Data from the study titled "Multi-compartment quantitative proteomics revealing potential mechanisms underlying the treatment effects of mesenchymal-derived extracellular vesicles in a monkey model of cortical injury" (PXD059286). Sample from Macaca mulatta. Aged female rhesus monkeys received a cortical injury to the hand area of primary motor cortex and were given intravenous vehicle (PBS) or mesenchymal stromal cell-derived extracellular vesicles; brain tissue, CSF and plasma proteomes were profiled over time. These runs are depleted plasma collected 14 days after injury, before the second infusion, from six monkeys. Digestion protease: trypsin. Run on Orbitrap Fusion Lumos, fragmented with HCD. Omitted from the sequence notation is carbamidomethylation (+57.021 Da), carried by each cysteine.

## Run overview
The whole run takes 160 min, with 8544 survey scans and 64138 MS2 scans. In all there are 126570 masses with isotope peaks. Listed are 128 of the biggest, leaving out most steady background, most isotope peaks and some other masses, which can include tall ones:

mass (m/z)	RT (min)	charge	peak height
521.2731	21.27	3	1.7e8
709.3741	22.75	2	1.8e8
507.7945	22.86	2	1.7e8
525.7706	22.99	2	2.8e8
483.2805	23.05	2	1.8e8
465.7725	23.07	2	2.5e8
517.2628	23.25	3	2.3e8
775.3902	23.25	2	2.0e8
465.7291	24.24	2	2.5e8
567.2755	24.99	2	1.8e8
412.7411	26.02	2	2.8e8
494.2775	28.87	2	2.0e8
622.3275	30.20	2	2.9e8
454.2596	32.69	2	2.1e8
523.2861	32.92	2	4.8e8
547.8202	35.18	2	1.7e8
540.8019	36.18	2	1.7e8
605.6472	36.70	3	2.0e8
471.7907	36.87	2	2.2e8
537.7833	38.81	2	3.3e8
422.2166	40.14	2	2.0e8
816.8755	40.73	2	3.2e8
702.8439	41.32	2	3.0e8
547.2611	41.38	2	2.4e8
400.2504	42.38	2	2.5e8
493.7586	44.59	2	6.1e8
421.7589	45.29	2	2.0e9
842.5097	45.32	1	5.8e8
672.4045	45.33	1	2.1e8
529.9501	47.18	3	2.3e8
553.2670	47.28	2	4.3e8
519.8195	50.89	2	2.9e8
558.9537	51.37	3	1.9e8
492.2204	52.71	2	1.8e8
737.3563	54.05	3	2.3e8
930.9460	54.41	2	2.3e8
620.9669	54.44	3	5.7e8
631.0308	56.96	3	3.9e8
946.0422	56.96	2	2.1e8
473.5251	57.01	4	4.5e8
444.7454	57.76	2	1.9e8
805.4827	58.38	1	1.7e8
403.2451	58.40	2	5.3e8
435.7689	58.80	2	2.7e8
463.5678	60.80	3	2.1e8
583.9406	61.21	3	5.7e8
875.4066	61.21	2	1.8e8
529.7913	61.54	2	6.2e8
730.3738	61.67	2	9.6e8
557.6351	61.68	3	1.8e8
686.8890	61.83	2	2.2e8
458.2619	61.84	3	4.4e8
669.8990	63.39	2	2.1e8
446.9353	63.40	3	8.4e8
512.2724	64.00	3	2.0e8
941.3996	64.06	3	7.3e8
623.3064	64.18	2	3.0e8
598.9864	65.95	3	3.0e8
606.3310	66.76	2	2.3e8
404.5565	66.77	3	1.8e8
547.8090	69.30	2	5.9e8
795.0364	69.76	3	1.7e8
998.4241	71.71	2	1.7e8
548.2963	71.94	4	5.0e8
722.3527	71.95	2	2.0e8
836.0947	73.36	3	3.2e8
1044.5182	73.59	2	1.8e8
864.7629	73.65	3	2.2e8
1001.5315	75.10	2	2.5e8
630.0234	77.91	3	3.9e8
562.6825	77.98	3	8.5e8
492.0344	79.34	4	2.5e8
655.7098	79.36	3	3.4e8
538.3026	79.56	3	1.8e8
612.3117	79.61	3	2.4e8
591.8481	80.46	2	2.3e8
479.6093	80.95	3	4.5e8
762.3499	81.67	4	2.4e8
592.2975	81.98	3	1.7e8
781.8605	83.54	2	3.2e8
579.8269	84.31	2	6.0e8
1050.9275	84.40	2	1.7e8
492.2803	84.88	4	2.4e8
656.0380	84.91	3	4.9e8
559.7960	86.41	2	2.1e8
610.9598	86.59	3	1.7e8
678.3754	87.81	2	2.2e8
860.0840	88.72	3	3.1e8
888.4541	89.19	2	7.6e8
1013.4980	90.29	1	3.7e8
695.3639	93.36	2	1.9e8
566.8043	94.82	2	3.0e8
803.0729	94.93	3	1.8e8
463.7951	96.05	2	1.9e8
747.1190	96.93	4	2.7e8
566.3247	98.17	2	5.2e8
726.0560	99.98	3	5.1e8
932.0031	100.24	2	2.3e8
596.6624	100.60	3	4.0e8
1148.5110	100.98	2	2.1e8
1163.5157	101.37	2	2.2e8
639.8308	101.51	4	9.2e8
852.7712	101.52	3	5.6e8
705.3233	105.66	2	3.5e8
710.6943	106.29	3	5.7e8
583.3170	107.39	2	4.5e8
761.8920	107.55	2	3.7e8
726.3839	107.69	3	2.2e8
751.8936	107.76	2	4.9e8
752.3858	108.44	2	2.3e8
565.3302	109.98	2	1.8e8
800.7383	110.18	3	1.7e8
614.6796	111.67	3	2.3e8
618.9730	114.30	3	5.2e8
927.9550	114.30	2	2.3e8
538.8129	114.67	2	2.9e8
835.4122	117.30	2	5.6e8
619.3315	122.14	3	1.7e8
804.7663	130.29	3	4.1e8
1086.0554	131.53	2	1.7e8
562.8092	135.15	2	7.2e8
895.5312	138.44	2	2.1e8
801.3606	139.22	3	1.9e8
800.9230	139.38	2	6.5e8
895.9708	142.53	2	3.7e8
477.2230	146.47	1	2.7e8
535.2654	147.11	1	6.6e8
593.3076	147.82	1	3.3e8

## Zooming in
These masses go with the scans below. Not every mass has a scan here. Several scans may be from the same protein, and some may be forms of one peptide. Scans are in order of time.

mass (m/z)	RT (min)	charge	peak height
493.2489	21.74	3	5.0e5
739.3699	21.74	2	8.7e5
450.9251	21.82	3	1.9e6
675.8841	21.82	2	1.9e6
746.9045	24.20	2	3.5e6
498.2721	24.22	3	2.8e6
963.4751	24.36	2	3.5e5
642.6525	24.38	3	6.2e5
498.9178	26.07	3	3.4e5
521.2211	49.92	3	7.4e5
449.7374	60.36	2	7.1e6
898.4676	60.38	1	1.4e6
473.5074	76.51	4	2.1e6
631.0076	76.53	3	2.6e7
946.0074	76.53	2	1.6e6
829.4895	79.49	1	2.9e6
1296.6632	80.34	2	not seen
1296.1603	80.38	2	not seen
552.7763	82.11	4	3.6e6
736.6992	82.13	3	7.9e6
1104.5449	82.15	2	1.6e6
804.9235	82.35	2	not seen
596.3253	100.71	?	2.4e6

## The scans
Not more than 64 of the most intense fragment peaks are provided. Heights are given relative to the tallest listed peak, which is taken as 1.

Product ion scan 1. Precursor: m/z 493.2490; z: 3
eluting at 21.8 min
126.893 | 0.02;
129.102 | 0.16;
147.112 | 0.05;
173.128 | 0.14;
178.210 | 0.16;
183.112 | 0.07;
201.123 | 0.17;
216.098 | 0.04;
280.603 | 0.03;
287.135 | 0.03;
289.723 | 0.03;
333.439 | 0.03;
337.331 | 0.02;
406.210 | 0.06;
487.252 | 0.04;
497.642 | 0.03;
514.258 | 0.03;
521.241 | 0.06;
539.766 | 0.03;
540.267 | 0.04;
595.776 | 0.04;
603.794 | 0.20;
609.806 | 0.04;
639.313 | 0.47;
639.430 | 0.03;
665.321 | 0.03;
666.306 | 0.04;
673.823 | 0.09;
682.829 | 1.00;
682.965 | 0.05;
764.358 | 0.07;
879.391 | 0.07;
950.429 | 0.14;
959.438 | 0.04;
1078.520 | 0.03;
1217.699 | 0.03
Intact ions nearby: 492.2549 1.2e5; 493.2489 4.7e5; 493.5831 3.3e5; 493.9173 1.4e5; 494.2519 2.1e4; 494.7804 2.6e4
Proposed peptide: ISAGAKADKDDCVK
ID confidence: very strong, 99%
Source protein: Complement component C9 (C9, F7GRY2)
Peak identities: y1 147.112; y3 406.210; y4 521.241; y6 764.358; y7 879.391; y8 950.429; y9 1078.520; y9++ 539.766; y11++ 603.794; y12++ 639.313; y13++ 682.829; b2 201.123; b13++ 666.306; y1-H2O 129.102; y13-H2O++ 673.823; b2-H2O 183.112; a2 173.128; prec-H2O+++ 487.252; int SAG 216.098; int SAGA 287.135; y9++ iso1 540.267

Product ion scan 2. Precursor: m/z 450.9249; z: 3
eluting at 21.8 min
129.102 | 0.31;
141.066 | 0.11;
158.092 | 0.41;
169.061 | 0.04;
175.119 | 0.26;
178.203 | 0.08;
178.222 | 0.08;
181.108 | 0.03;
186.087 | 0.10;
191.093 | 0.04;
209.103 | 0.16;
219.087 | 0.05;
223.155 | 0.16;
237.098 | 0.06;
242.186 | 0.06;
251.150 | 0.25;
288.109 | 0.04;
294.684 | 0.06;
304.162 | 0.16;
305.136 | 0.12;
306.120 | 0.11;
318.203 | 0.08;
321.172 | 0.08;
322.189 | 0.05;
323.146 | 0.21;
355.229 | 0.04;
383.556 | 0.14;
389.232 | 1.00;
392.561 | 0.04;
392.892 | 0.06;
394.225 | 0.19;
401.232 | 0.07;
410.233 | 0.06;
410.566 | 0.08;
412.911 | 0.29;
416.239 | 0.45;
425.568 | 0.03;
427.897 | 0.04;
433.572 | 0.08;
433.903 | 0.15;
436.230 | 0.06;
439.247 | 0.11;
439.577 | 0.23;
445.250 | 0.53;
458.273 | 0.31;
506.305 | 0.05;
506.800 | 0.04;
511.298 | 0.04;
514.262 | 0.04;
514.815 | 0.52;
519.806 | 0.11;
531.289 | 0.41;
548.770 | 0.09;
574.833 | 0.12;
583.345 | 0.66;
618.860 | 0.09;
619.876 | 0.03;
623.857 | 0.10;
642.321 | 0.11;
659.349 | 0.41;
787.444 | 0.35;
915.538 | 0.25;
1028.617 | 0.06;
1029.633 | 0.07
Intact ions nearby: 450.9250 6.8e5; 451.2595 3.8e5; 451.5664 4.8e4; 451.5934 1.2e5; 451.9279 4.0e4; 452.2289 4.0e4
Proposed peptide: NAHLKKQNLER
ID confidence: very strong, 99%
Source protein: Complement component C9 (C9, F7GRY2)
Peak identities: y1 175.119; y2 304.162; y4 531.289; y5 659.349; y6 787.444; y6++ 394.225; y7 915.538; y7++ 458.273; y8 1028.617; y8++ 514.815; y9++ 583.345; y9+++ 389.232; y10++ 618.860; y10+++ 412.911; b2 186.087; b3 323.146; b4 436.230; y4-NH3 514.262; y5-NH3 642.321; y5-H2O++ 321.172; y8-NH3++ 506.305; y9-NH3++ 574.833; b2-NH3 169.061; b3-H2O 305.136; b3-NH3 306.120; a2 158.092; prec-NH3+++ 445.250; int AH-CO 181.108; int AH 209.103; int HL-CO 223.155; int LK 242.186; int HL 251.150; int AHL 322.189

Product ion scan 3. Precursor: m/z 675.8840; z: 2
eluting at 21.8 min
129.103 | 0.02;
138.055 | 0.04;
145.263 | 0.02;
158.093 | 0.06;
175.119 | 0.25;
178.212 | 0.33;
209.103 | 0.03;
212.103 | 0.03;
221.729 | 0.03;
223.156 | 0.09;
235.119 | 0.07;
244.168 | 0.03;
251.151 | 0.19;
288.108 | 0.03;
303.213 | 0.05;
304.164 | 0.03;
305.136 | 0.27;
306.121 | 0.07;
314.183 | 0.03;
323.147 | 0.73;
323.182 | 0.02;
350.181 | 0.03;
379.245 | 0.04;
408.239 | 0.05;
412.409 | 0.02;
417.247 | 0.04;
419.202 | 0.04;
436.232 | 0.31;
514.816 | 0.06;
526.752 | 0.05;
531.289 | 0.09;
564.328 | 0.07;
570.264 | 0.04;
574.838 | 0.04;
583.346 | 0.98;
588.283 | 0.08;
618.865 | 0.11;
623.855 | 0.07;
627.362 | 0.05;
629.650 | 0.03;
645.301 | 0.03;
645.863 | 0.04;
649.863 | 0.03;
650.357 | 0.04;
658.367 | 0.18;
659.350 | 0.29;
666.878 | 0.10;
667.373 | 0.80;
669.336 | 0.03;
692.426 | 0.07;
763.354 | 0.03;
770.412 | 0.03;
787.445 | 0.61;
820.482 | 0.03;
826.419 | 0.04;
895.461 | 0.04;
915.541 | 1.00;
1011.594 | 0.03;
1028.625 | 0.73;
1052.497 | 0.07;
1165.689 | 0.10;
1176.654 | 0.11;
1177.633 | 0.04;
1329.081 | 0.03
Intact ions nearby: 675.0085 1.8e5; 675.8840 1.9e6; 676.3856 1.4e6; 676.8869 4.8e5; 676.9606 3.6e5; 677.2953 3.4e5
Same neutral mass as scan 2, in a different charge state and at about the same time. The peaks in common include that scan's y4, y5, y6, y7, y8, y8++, y9++ and y10++.
Proposed peptide: NAHLKKQNLER
ID confidence: very strong, 99%
Source protein: Complement component C9 (C9, F7GRY2)
Peak identities: y1 175.119; y2 304.164; y3 417.247; y4 531.289; y5 659.350; y6 787.445; y7 915.541; y8 1028.625; y8++ 514.816; y9 1165.689; y9++ 583.346; y10++ 618.865; b3 323.147; b4 436.232; b5 564.328; b6 692.426; b7 820.482; b10 1176.654; y6-NH3 770.412; y8-NH3 1011.594; y9-NH3++ 574.838; b3-H2O 305.136; b3-NH3 306.121; b4-NH3 419.202; a2 158.093; a4 408.239; prec-H2O++ 666.878; prec-NH3++ 667.373; int AH 209.103; int HL-CO 223.156; int HL 251.151; int HLK 379.245

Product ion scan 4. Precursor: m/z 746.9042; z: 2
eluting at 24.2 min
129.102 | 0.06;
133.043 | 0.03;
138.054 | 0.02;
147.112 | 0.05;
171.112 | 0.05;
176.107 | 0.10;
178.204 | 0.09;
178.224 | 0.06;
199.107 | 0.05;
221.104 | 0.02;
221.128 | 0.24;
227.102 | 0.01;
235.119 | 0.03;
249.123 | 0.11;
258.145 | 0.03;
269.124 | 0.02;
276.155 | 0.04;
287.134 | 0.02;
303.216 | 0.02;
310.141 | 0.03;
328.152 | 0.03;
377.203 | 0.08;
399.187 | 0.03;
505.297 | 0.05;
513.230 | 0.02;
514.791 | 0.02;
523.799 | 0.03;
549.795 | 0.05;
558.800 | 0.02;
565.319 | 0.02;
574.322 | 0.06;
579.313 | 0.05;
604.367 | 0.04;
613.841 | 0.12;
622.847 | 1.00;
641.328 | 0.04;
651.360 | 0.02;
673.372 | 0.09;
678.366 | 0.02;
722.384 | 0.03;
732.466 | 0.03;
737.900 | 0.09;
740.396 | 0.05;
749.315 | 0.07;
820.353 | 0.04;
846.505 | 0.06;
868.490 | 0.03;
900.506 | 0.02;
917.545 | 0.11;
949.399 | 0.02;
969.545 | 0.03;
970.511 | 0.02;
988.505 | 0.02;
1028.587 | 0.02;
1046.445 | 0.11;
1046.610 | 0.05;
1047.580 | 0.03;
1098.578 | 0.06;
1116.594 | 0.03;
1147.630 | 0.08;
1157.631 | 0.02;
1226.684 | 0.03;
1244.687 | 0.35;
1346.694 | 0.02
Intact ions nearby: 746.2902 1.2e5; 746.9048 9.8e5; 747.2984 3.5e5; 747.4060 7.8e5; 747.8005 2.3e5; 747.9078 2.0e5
Proposed peptide: FTPTEANKVKTEK
ID confidence: very strong, 99%
Source protein: Complement component C9 (C9, F7GRY2)
Peak identities: y1 147.112; y2 276.155; y3 377.203; y4 505.297; y5 604.367; y6 732.466; y7 846.505; y8 917.545; y9++ 523.799; y10 1147.630; y10++ 574.322; y11 1244.687; y11++ 622.847; y12++ 673.372; b2 249.123; b9 988.505; b10 1116.594; b10++ 558.800; b12 1346.694; y1-H2O 129.102; y2-H2O 258.145; y8-NH3 900.506; y9-H2O 1028.587; y9-H2O++ 514.791; y10-H2O++ 565.319; y11-H2O 1226.684; y11-H2O++ 613.841; b9-H2O 970.511; b10-H2O 1098.578; b10-H2O++ 549.795; a2 221.128; prec-H2O++ 737.900; int TP-CO 171.112; int TP 199.107; int PTE-H2O 310.141; int PTE 328.152; int PTEA 399.187; int PTEAN 513.230; int PTEANK 641.328

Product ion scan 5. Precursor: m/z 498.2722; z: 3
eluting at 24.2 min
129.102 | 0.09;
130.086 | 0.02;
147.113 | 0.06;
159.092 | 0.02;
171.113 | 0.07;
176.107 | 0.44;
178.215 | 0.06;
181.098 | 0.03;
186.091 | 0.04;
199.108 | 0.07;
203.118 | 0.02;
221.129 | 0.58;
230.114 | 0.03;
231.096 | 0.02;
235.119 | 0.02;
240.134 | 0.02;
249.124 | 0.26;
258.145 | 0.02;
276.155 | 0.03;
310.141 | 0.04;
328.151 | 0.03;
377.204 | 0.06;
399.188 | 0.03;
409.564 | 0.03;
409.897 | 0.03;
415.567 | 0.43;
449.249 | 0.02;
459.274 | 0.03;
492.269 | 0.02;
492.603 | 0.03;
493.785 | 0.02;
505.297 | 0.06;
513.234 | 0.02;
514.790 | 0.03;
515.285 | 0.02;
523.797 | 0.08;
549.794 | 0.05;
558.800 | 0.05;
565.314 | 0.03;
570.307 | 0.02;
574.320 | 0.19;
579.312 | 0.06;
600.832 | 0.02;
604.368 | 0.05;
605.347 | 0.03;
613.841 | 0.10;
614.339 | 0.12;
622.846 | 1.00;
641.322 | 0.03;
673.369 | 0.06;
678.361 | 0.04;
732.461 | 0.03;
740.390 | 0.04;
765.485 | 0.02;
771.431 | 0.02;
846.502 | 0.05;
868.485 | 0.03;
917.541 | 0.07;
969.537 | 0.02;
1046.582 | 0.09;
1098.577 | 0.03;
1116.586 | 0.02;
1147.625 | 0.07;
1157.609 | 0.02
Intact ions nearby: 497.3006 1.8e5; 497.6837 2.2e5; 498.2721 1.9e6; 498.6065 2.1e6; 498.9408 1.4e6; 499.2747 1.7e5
The same neutral mass as scan 4, in a different charge state and at about the same time. The peaks in common include scan 4's y6, y7, y8, y9++, y10, y10++, y11++ and y12++.
Proposed peptide: FTPTEANKVKTEK
ID confidence: very strong, 99%
Source protein: Complement component C9 (C9, F7GRY2)
Peak identities: y1 147.113; y2 276.155; y3 377.204; y4 505.297; y5 604.368; y6 732.461; y7 846.502; y8 917.541; y8++ 459.274; y9 1046.582; y9++ 523.797; y10 1147.625; y10++ 574.320; y11++ 622.846; y11+++ 415.567; y12++ 673.369; y12+++ 449.249; b2 249.124; b10++ 558.800; y1-H2O 129.102; y1-NH3 130.086; y2-H2O 258.145; y9-H2O++ 514.790; y9-NH3++ 515.285; y10-H2O++ 565.314; y11-H2O++ 613.841; y11-NH3++ 614.339; b10-H2O++ 549.794; a2 221.129; prec-H2O+++ 492.269; int TP-CO 171.113; int TP-H2O 181.098; int TP 199.108; int TE 231.096; int PTE-H2O 310.141; int PTE 328.151; int PTEA 399.188; int PTEAN 513.234; int PTEANK 641.322; prec-H2O+++ iso1 492.603

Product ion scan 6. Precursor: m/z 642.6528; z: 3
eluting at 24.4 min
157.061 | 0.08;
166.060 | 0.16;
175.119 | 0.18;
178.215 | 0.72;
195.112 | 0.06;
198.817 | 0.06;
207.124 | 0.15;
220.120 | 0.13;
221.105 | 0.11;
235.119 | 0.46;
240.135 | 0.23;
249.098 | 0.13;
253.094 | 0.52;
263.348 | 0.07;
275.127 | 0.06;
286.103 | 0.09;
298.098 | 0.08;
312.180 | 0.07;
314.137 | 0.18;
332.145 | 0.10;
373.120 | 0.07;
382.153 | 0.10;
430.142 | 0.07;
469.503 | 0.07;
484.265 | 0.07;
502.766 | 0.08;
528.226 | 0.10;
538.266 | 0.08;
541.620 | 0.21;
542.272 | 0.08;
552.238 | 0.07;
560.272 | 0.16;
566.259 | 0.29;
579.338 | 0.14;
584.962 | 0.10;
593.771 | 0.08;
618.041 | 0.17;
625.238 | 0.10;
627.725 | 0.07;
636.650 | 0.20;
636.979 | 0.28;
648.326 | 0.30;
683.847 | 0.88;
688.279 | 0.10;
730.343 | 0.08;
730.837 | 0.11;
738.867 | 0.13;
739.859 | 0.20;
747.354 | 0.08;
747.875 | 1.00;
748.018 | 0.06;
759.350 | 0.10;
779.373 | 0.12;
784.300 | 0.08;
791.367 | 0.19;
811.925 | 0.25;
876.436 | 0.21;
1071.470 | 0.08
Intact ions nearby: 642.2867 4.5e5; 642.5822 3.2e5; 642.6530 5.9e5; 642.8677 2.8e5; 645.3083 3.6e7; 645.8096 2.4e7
Proposed peptide: SSEKQASSNSLRGQGSFR
ID confidence: strong, 90%
Source protein: Complement component C9 (C9, F7GRY2)
Peak identities: y1 175.119; y12++ 648.326; y13++ 683.847; y14++ 747.875; y15++ 811.925; y15+++ 541.620; b5 560.272; b17++ 876.436; y14-H2O++ 738.867; b2-H2O 157.061; b3-H2O 286.103; prec-H2O+++ 636.650; prec-NH3+++ 636.979

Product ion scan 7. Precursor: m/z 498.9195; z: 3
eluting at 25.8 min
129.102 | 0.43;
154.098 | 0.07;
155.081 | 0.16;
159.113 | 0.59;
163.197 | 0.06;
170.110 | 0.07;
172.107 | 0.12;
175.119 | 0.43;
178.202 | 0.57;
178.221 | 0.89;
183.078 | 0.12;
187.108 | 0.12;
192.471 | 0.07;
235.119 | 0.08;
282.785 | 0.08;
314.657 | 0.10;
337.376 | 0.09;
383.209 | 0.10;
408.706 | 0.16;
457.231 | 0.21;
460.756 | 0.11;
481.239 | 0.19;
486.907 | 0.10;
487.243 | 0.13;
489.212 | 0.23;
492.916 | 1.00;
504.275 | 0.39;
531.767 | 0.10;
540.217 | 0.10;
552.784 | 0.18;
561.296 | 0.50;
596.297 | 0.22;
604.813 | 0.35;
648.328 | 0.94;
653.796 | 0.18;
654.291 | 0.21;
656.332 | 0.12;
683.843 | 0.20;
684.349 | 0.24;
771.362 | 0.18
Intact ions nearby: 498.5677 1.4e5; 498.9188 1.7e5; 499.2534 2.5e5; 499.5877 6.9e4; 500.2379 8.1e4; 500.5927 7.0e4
Against scan 6, this peptide measures about 431.20 Da lighter. Recurring here: scan 6's y1, y12++ and y13++.
Proposed peptide: QASSNSLRGQGSFR
ID confidence: very strong, 99%
Source protein: Complement component C9 (C9, F7GRY2)
Peak identities: y1 175.119; y8++ 460.756; y9++ 504.275; y10++ 561.296; y11++ 604.813; y12++ 648.328; y13++ 683.843; y10-NH3++ 552.784; y11-NH3++ 596.297; b2-NH3 183.078; a2 172.107; prec-H2O+++ 492.916; y13++ iso1 684.349

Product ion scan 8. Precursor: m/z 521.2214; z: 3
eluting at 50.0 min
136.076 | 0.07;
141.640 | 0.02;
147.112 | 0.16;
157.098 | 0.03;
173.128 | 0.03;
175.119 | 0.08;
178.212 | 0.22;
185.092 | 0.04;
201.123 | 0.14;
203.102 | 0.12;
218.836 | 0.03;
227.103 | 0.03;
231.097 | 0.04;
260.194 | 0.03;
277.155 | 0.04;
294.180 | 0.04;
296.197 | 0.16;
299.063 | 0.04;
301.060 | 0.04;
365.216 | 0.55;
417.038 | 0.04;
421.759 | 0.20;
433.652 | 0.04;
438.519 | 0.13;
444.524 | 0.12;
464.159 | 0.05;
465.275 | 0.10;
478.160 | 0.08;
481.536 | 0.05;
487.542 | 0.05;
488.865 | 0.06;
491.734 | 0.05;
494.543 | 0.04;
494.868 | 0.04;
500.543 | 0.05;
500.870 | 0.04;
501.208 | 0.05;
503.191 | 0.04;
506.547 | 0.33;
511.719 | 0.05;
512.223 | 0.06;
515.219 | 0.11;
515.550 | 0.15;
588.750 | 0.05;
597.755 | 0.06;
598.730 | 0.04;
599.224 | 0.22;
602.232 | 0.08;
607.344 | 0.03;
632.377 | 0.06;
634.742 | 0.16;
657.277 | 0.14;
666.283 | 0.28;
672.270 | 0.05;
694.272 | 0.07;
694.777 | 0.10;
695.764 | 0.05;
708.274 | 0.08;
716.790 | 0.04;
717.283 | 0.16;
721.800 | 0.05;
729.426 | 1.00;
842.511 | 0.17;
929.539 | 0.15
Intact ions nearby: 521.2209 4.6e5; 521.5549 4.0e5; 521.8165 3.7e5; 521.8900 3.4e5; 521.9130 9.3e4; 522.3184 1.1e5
Proposed peptide: TEHYEEQIEAFK + a calcium ion in place of two protons (+37.947 Da) (site open)
ID confidence: strong, 90%
Source protein: Complement component C9 (C9, F7GRY2)
Peak identities: y1 147.112; y2 294.180; y3 365.216; y5 607.344; y9++ 597.755; y10++ 666.283; y10+++ 444.524; y11+++ 487.542; b2 231.097; b7++ 478.160; b9++ 599.224; b10++ 634.742; b11++ 708.274; y2-NH3 277.155; y9-H2O++ 588.750; y10-H2O++ 657.277; y11-H2O++ 721.800; a2 203.102; prec-H2O+++ 515.219; prec-NH3+++ 515.550; immonium Y 136.076

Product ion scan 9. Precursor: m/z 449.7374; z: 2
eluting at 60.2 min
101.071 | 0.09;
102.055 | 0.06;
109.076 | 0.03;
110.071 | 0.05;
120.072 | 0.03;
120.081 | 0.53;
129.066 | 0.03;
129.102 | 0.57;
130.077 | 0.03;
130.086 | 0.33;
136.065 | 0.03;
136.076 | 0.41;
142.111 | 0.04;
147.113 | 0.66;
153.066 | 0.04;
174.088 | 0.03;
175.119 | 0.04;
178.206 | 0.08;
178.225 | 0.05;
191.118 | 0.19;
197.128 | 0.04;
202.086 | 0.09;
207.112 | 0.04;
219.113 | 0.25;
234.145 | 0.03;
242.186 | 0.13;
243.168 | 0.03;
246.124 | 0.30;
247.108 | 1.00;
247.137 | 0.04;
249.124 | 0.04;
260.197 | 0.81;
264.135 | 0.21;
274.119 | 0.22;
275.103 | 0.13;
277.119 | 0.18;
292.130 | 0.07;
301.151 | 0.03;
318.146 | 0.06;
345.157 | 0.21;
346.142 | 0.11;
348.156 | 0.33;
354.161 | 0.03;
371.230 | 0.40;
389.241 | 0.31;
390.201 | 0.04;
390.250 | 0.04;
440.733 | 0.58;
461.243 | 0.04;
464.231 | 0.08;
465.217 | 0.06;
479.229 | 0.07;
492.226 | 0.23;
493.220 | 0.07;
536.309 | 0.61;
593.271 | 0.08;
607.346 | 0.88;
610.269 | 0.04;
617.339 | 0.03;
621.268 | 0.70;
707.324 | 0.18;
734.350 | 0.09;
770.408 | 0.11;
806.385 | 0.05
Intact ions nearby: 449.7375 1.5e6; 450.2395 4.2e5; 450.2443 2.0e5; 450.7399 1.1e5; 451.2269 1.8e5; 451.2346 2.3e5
Proposed peptide: QYAFELK
ID confidence: very strong, 99%
Source protein: Complement component C9 (C9, F7GRY2)
Peak identities: y1 147.113; y2 260.197; y3 389.241; y4 536.309; y5 607.346; y6 770.408; b2 292.130; y1-H2O 129.102; y1-NH3 130.086; y2-H2O 242.186; y2-NH3 243.168; y3-H2O 371.230; b2-H2O 274.119; b2-NH3 275.103; b3-H2O 345.157; b3-NH3 346.142; b4-H2O 492.226; b5-H2O 621.268; b6-H2O 734.350; a1 101.071; a2 264.135; prec-H2O++ 440.733; int AF-CO 191.118; int AF 219.113; int FE-CO 249.124; int FE 277.119; int AFE 348.156; int FEL 390.201; int AFEL 461.243; immonium E 102.055; immonium F 120.081; immonium Y 136.076

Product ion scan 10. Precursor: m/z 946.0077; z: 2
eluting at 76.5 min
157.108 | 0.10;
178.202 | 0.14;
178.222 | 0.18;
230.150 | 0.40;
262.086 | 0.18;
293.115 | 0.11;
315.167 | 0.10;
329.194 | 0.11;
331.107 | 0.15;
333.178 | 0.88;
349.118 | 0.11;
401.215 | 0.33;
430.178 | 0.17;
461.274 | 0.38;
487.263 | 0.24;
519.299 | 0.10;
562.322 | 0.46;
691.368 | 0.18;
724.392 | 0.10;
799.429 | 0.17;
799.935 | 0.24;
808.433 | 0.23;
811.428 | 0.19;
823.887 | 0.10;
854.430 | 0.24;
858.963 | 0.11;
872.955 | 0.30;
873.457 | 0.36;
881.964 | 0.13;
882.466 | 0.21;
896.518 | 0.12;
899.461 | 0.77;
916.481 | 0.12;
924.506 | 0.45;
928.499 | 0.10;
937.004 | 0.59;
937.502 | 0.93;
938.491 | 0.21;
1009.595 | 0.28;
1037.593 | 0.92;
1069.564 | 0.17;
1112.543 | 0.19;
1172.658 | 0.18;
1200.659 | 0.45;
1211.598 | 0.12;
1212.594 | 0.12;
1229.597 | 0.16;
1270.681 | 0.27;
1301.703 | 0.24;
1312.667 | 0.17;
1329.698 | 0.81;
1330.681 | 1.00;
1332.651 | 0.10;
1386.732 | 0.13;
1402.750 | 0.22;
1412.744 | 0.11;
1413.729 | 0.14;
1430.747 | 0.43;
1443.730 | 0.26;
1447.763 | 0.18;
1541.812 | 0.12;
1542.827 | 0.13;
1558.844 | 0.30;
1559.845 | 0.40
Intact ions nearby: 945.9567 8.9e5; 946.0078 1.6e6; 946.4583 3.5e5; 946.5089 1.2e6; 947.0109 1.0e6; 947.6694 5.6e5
Proposed peptide: RPWNVASLIYETKGEK
ID confidence: very strong, 99%
Source protein: Complement component C9 (C9, F7GRY2)
Peak identities: y3 333.178; y4 461.274; y5 562.322; y6 691.368; y7 854.430; b6 724.392; b7 811.428; b8 924.506; b9 1037.593; b9++ 519.299; b10 1200.659; b11 1329.698; b12 1430.747; b13 1558.844; b14++ 808.433; b15++ 872.955; y3-H2O 315.167; b11-NH3 1312.667; b12-H2O 1412.744; b12-NH3 1413.729; b13-NH3 1541.812; b14-H2O++ 799.429; a8 896.518; a9 1009.595; a10 1172.658; a11 1301.703; a12 1402.750; prec-H2O++ 937.004; prec-NH3++ 937.502; int TK 230.150; int YE 293.115; b14-H2O++ iso1 799.935; b15++ iso1 873.457; b13-NH3 iso1 1542.827; b13 iso1 1559.845

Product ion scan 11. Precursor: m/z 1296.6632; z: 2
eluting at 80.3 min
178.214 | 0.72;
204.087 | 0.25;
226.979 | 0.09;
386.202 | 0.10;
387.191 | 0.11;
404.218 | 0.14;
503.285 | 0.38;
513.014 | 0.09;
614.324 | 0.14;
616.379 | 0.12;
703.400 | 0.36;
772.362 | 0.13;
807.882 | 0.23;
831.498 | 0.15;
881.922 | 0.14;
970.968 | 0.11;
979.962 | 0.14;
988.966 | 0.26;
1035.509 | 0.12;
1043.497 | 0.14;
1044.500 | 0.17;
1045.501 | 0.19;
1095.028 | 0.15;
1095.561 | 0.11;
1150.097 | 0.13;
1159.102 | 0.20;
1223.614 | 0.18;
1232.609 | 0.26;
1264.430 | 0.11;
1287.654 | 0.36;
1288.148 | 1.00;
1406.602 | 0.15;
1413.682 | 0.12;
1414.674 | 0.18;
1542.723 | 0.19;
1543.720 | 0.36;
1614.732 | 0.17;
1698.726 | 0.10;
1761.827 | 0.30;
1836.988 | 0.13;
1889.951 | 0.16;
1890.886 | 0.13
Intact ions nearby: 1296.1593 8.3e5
Proposed peptide: NLRTEHYEEQ(+0.98)IEAFKSIVQEK
ID confidence: weak, 60%
Not ruled out: NLRTEHYEEQIEAFKSIVQEK via the M+1 peak (very weak, 30%)
Source protein: Complement component C9 (C9, F7GRY2)
Peak identities (top candidate): y3 404.218; y4 503.285; y5 616.379; y6 703.400; y7 831.498; b5 614.324; b8 1043.497; b11 1414.674; b12 1543.720; b12++ 772.362; b13 1614.732; b13++ 807.882; b14 1761.827; b15 1889.951; b16++ 988.966; b17++ 1045.501; b18++ 1095.028; b19++ 1159.102; b20++ 1223.614; y3-H2O 386.202; y3-NH3 387.191; b16-H2O++ 979.962; b19-H2O++ 1150.097; prec-H2O++ 1287.654; prec-NH3++ 1288.148; b8 iso1 1044.500

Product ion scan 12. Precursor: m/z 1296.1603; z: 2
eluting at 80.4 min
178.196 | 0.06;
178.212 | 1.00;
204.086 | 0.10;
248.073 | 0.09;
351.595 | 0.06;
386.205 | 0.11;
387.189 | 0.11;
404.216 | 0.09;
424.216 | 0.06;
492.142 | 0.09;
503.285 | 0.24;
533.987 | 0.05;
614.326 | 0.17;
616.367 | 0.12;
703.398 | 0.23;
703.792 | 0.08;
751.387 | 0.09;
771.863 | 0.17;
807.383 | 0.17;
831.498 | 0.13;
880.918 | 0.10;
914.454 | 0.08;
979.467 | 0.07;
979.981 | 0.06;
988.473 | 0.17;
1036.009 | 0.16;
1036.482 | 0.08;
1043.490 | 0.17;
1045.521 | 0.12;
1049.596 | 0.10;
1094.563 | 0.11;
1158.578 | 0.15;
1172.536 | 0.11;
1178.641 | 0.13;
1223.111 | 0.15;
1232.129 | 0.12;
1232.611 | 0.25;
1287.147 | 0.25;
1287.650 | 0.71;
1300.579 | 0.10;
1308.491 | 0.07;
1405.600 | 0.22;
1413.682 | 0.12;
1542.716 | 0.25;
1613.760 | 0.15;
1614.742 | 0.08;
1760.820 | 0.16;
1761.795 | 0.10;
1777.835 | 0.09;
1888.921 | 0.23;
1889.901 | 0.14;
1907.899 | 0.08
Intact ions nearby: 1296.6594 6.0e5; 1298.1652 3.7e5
Proposed peptide: NLRTEHYEEQIEAFKSIVQEK
ID confidence: very strong, 99%
Source protein: Complement component C9 (C9, F7GRY2)
Peak identities: y3 404.216; y4 503.285; y5 616.367; y6 703.398; y7 831.498; y9 1049.596; y10 1178.641; b5 614.326; b6 751.387; b7 914.454; b8 1043.490; b9 1172.536; b10 1300.579; b11 1413.682; b12 1542.716; b12++ 771.863; b13 1613.760; b13++ 807.383; b14 1760.820; b14++ 880.918; b15 1888.921; b16++ 988.473; b18++ 1094.563; b19++ 1158.578; b20++ 1223.111; y3-H2O 386.205; y3-NH3 387.189; y17-NH3++ 1045.521; b16-H2O++ 979.467; b16-NH3++ 979.981; b17-H2O++ 1036.009; prec-H2O++ 1287.147; prec-NH3++ 1287.650

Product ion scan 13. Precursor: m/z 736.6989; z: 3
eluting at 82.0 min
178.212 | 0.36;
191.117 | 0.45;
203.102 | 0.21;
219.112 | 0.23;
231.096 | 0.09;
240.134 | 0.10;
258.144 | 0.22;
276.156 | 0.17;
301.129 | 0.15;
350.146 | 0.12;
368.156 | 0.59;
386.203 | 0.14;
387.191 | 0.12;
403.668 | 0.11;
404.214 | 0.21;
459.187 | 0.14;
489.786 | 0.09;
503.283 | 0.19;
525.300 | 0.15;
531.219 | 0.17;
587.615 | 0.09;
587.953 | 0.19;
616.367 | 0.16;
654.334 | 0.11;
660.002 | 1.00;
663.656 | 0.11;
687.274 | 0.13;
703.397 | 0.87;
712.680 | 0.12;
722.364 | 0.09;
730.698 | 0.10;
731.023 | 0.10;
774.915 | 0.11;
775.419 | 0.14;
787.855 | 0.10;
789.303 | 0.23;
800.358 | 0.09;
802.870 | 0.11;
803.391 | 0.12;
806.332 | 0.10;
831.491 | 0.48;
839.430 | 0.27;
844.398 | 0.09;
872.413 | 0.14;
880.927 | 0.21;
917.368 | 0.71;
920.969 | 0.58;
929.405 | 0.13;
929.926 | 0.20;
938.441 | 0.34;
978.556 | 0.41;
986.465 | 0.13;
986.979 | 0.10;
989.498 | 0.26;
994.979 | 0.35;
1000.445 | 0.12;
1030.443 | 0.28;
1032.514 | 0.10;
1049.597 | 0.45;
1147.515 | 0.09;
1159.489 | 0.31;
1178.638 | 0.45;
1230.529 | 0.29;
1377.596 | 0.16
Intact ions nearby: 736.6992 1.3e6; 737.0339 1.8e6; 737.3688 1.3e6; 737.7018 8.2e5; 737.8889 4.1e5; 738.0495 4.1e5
Compared with scan 12, this peptide measures about 383.23 Da lighter. Shared peaks include that scan's y3, y4, y5, y6, y7, y9 and y10. Moved by the same mass: scan 12's b5 to 231.096 (b2 here), b6 to 368.156 (b3 here), b7 to 531.219 (b4 here), b9 to 789.303 (b6 here), b10 to 917.368 (b7 here).
Proposed peptide: TEHYEEQIEAFKSIVQEK
ID confidence: very strong, 99%
Source protein: Complement component C9 (C9, F7GRY2)
Peak identities: y2 276.156; y3 404.214; y4 503.283; y5 616.367; y6 703.397; y7 831.491; y8 978.556; y8++ 489.786; y9 1049.597; y9++ 525.300; y10 1178.638; y13++ 774.915; y14++ 839.430; y15++ 920.969; y16++ 989.498; y16+++ 660.002; b2 231.096; b3 368.156; b4 531.219; b6 789.303; b7 917.368; b7++ 459.187; b8 1030.443; b9 1159.489; b10 1230.529; b11 1377.596; y2-H2O 258.144; y3-H2O 386.203; y3-NH3 387.191; b3-H2O 350.146; b13-H2O++ 787.855; b14-H2O++ 844.398; a2 203.102; prec-H2O+++ 730.698; prec-NH3+++ 731.023; int AF-CO 191.117; int AF 219.112; int HY 301.129; y13++ iso1 775.419

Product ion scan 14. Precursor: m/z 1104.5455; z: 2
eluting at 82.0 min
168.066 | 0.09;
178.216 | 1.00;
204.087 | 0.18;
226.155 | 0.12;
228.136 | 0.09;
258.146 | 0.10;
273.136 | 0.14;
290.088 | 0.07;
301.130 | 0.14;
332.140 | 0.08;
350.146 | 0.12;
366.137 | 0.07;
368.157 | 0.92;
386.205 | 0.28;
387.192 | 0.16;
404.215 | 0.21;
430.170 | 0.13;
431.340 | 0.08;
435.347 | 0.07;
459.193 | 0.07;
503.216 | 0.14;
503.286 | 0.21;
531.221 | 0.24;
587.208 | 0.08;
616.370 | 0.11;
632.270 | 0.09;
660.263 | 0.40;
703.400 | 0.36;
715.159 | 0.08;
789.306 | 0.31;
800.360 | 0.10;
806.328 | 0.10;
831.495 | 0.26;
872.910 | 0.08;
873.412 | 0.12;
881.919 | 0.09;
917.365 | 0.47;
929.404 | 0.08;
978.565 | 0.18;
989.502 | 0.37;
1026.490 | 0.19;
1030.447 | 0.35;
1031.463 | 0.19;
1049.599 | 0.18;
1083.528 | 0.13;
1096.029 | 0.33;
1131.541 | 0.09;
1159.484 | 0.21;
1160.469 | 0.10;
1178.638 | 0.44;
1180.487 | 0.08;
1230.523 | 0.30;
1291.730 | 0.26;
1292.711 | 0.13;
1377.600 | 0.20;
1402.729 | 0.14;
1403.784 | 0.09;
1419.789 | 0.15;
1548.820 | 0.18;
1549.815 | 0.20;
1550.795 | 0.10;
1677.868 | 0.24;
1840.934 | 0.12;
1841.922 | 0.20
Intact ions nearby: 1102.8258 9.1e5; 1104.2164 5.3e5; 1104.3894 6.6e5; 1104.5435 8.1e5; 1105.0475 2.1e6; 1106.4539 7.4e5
Same neutral mass as scan 13, in a different charge state and at about the same time. The peaks in common include scan 13's y4, y5, y6, y7, y8, y9, y10 and y16++.
Proposed peptide: TEHYEEQIEAFKSIVQEK
ID confidence: very strong, 99%
Source protein: Complement component C9 (C9, F7GRY2)
Peak identities: y3 404.215; y4 503.286; y5 616.370; y6 703.400; y7 831.495; y8 978.565; y9 1049.599; y10 1178.638; y11 1291.730; y12 1419.789; y13 1548.820; y14 1677.868; y15 1840.934; y16++ 989.502; b3 368.157; b4 531.221; b5 660.263; b6 789.306; b7 917.365; b8 1030.447; b9 1159.484; b10 1230.523; b11 1377.600; y2-H2O 258.146; y3-H2O 386.205; y3-NH3 387.192; b3-H2O 350.146; a5 632.270; prec-NH3++ 1096.029; int VQ 228.136; int HY-CO 273.136; int HY 301.130; int EHY 430.170; y13 iso1 1549.815; y15 iso1 1841.922

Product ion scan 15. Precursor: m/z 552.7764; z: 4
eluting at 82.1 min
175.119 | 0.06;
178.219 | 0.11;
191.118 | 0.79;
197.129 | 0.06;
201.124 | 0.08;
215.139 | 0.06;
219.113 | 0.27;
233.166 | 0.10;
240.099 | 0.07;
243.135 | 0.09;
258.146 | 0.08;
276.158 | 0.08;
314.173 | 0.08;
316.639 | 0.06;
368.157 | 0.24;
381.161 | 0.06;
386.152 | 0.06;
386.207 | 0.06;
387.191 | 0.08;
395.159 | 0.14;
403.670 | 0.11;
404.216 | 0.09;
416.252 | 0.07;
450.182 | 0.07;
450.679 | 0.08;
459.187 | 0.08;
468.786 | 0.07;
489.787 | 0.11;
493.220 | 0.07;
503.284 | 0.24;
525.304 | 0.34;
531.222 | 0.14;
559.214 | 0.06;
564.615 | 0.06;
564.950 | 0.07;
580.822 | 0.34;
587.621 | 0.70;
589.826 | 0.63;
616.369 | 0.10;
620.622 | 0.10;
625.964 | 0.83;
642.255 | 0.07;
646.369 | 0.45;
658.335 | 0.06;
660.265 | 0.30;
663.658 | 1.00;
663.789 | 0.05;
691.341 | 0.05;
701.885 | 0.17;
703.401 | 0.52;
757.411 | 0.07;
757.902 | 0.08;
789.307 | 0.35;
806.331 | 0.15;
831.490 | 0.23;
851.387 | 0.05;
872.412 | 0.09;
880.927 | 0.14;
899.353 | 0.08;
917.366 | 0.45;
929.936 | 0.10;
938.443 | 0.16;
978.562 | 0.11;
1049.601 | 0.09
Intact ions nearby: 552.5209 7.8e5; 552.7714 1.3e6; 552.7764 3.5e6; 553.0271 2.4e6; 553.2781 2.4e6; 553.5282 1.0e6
The same neutral mass as scan 14, at another charge and at about the same time. Recurring here: scan 14's b7, y3, y4, y5, y6, y7, y8 and y9.
Proposed peptide: TEHYEEQIEAFKSIVQEK
ID confidence: very strong, 99%
Source protein: Complement component C9 (C9, F7GRY2)
Peak identities: y2 276.158; y3 404.216; y4 503.284; y5 616.369; y6 703.401; y7 831.490; y7++ 416.252; y8 978.562; y8++ 489.787; y9 1049.601; y9++ 525.304; y10++ 589.826; y11++ 646.369; b3 368.157; b4 531.222; b5 660.265; b6 789.307; b6++ 395.159; b7 917.366; b7++ 459.187; y2-H2O 258.146; y3-H2O 386.207; y3-NH3 387.191; y10-H2O++ 580.822; y12-NH3++ 701.885; b5-H2O 642.255; b6-H2O++ 386.152; b7-H2O 899.353; b7-H2O++ 450.182; int AF-CO 191.118; int SI 201.124; int IE-CO 215.139; int AF 219.113; int IE 243.135; int IEA 314.173; int EHYE 559.214

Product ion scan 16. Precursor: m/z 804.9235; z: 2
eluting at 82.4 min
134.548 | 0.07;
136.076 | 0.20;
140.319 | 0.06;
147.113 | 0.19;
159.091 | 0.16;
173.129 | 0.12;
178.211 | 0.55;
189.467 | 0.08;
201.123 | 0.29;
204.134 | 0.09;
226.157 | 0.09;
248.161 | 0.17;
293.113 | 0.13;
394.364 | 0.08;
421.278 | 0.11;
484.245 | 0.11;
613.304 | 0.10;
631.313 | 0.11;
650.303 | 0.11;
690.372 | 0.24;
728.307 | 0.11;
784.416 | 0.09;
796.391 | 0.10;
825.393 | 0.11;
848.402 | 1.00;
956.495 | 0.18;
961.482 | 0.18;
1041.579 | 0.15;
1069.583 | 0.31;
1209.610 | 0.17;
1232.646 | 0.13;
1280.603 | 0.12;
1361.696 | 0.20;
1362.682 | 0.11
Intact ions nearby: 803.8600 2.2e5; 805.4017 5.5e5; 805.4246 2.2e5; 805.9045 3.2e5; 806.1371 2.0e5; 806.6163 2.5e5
Proposed peptide: RPW(+31.99)NVASLIYETK
ID confidence: very weak, 35%
Source protein: Complement component C9 (C9, F7GRY2), if the peptide is right
Peak identities: y1 147.113; y2 248.161; b8 956.495; b9 1069.583; b10 1232.646; b11 1361.696; immonium Y 136.076; immonium W 159.091

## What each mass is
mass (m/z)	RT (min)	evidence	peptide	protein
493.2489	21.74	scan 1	ISAGAKADKDDCVK	Complement component C9 (F7GRY2)
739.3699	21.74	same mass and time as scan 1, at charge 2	ISAGAKADKDDCVK	Complement component C9 (F7GRY2)
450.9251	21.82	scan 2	NAHLKKQNLER	Complement component C9 (F7GRY2)
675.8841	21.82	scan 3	NAHLKKQNLER	Complement component C9 (F7GRY2)
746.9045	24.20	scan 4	FTPTEANKVKTEK	Complement component C9 (F7GRY2)
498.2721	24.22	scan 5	FTPTEANKVKTEK	Complement component C9 (F7GRY2)
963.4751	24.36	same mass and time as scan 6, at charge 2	SSEKQASSNSLRGQGSFR	Complement component C9 (F7GRY2)
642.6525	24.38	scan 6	SSEKQASSNSLRGQGSFR	Complement component C9 (F7GRY2)
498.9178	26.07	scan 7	QASSNSLRGQGSFR	Complement component C9 (F7GRY2)
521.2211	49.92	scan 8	TEHYEEQIEAFK plus a calcium ion in place of two protons (+37.947 Da), site not determined	Complement component C9 (F7GRY2)
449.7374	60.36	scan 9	QYAFELK	Complement component C9 (F7GRY2)
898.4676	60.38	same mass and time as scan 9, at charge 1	QYAFELK	Complement component C9 (F7GRY2)
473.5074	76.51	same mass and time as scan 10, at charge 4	RPWNVASLIYETKGEK	Complement component C9 (F7GRY2)
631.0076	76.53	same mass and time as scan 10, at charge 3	RPWNVASLIYETKGEK	Complement component C9 (F7GRY2)
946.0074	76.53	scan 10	RPWNVASLIYETKGEK	Complement component C9 (F7GRY2)
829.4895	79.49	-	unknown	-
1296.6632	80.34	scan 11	NLRTEHYEEQ(+0.98)IEAFKSIVQEK (uncertain)	Complement component C9 (F7GRY2)
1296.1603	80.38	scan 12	NLRTEHYEEQIEAFKSIVQEK	Complement component C9 (F7GRY2)
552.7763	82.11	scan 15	TEHYEEQIEAFKSIVQEK	Complement component C9 (F7GRY2)
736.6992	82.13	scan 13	TEHYEEQIEAFKSIVQEK	Complement component C9 (F7GRY2)
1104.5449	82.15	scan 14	TEHYEEQIEAFKSIVQEK	Complement component C9 (F7GRY2)
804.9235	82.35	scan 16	RPW(+31.99)NVASLIYETK (only a guess)	Complement component C9 (F7GRY2), if the peptide is right
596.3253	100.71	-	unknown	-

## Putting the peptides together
- Scans 1, 2, 3, 4, 5, 6, 7, 8, 9, 10, 11, 12, 13, 14 and 15: 10 peptides of Complement component C9 (C9, F7GRY2). These scans cover residues 195-231, 243-273, 396-409, 437-443 and 488-498 of its 561 residues. Scan 16 may belong here too.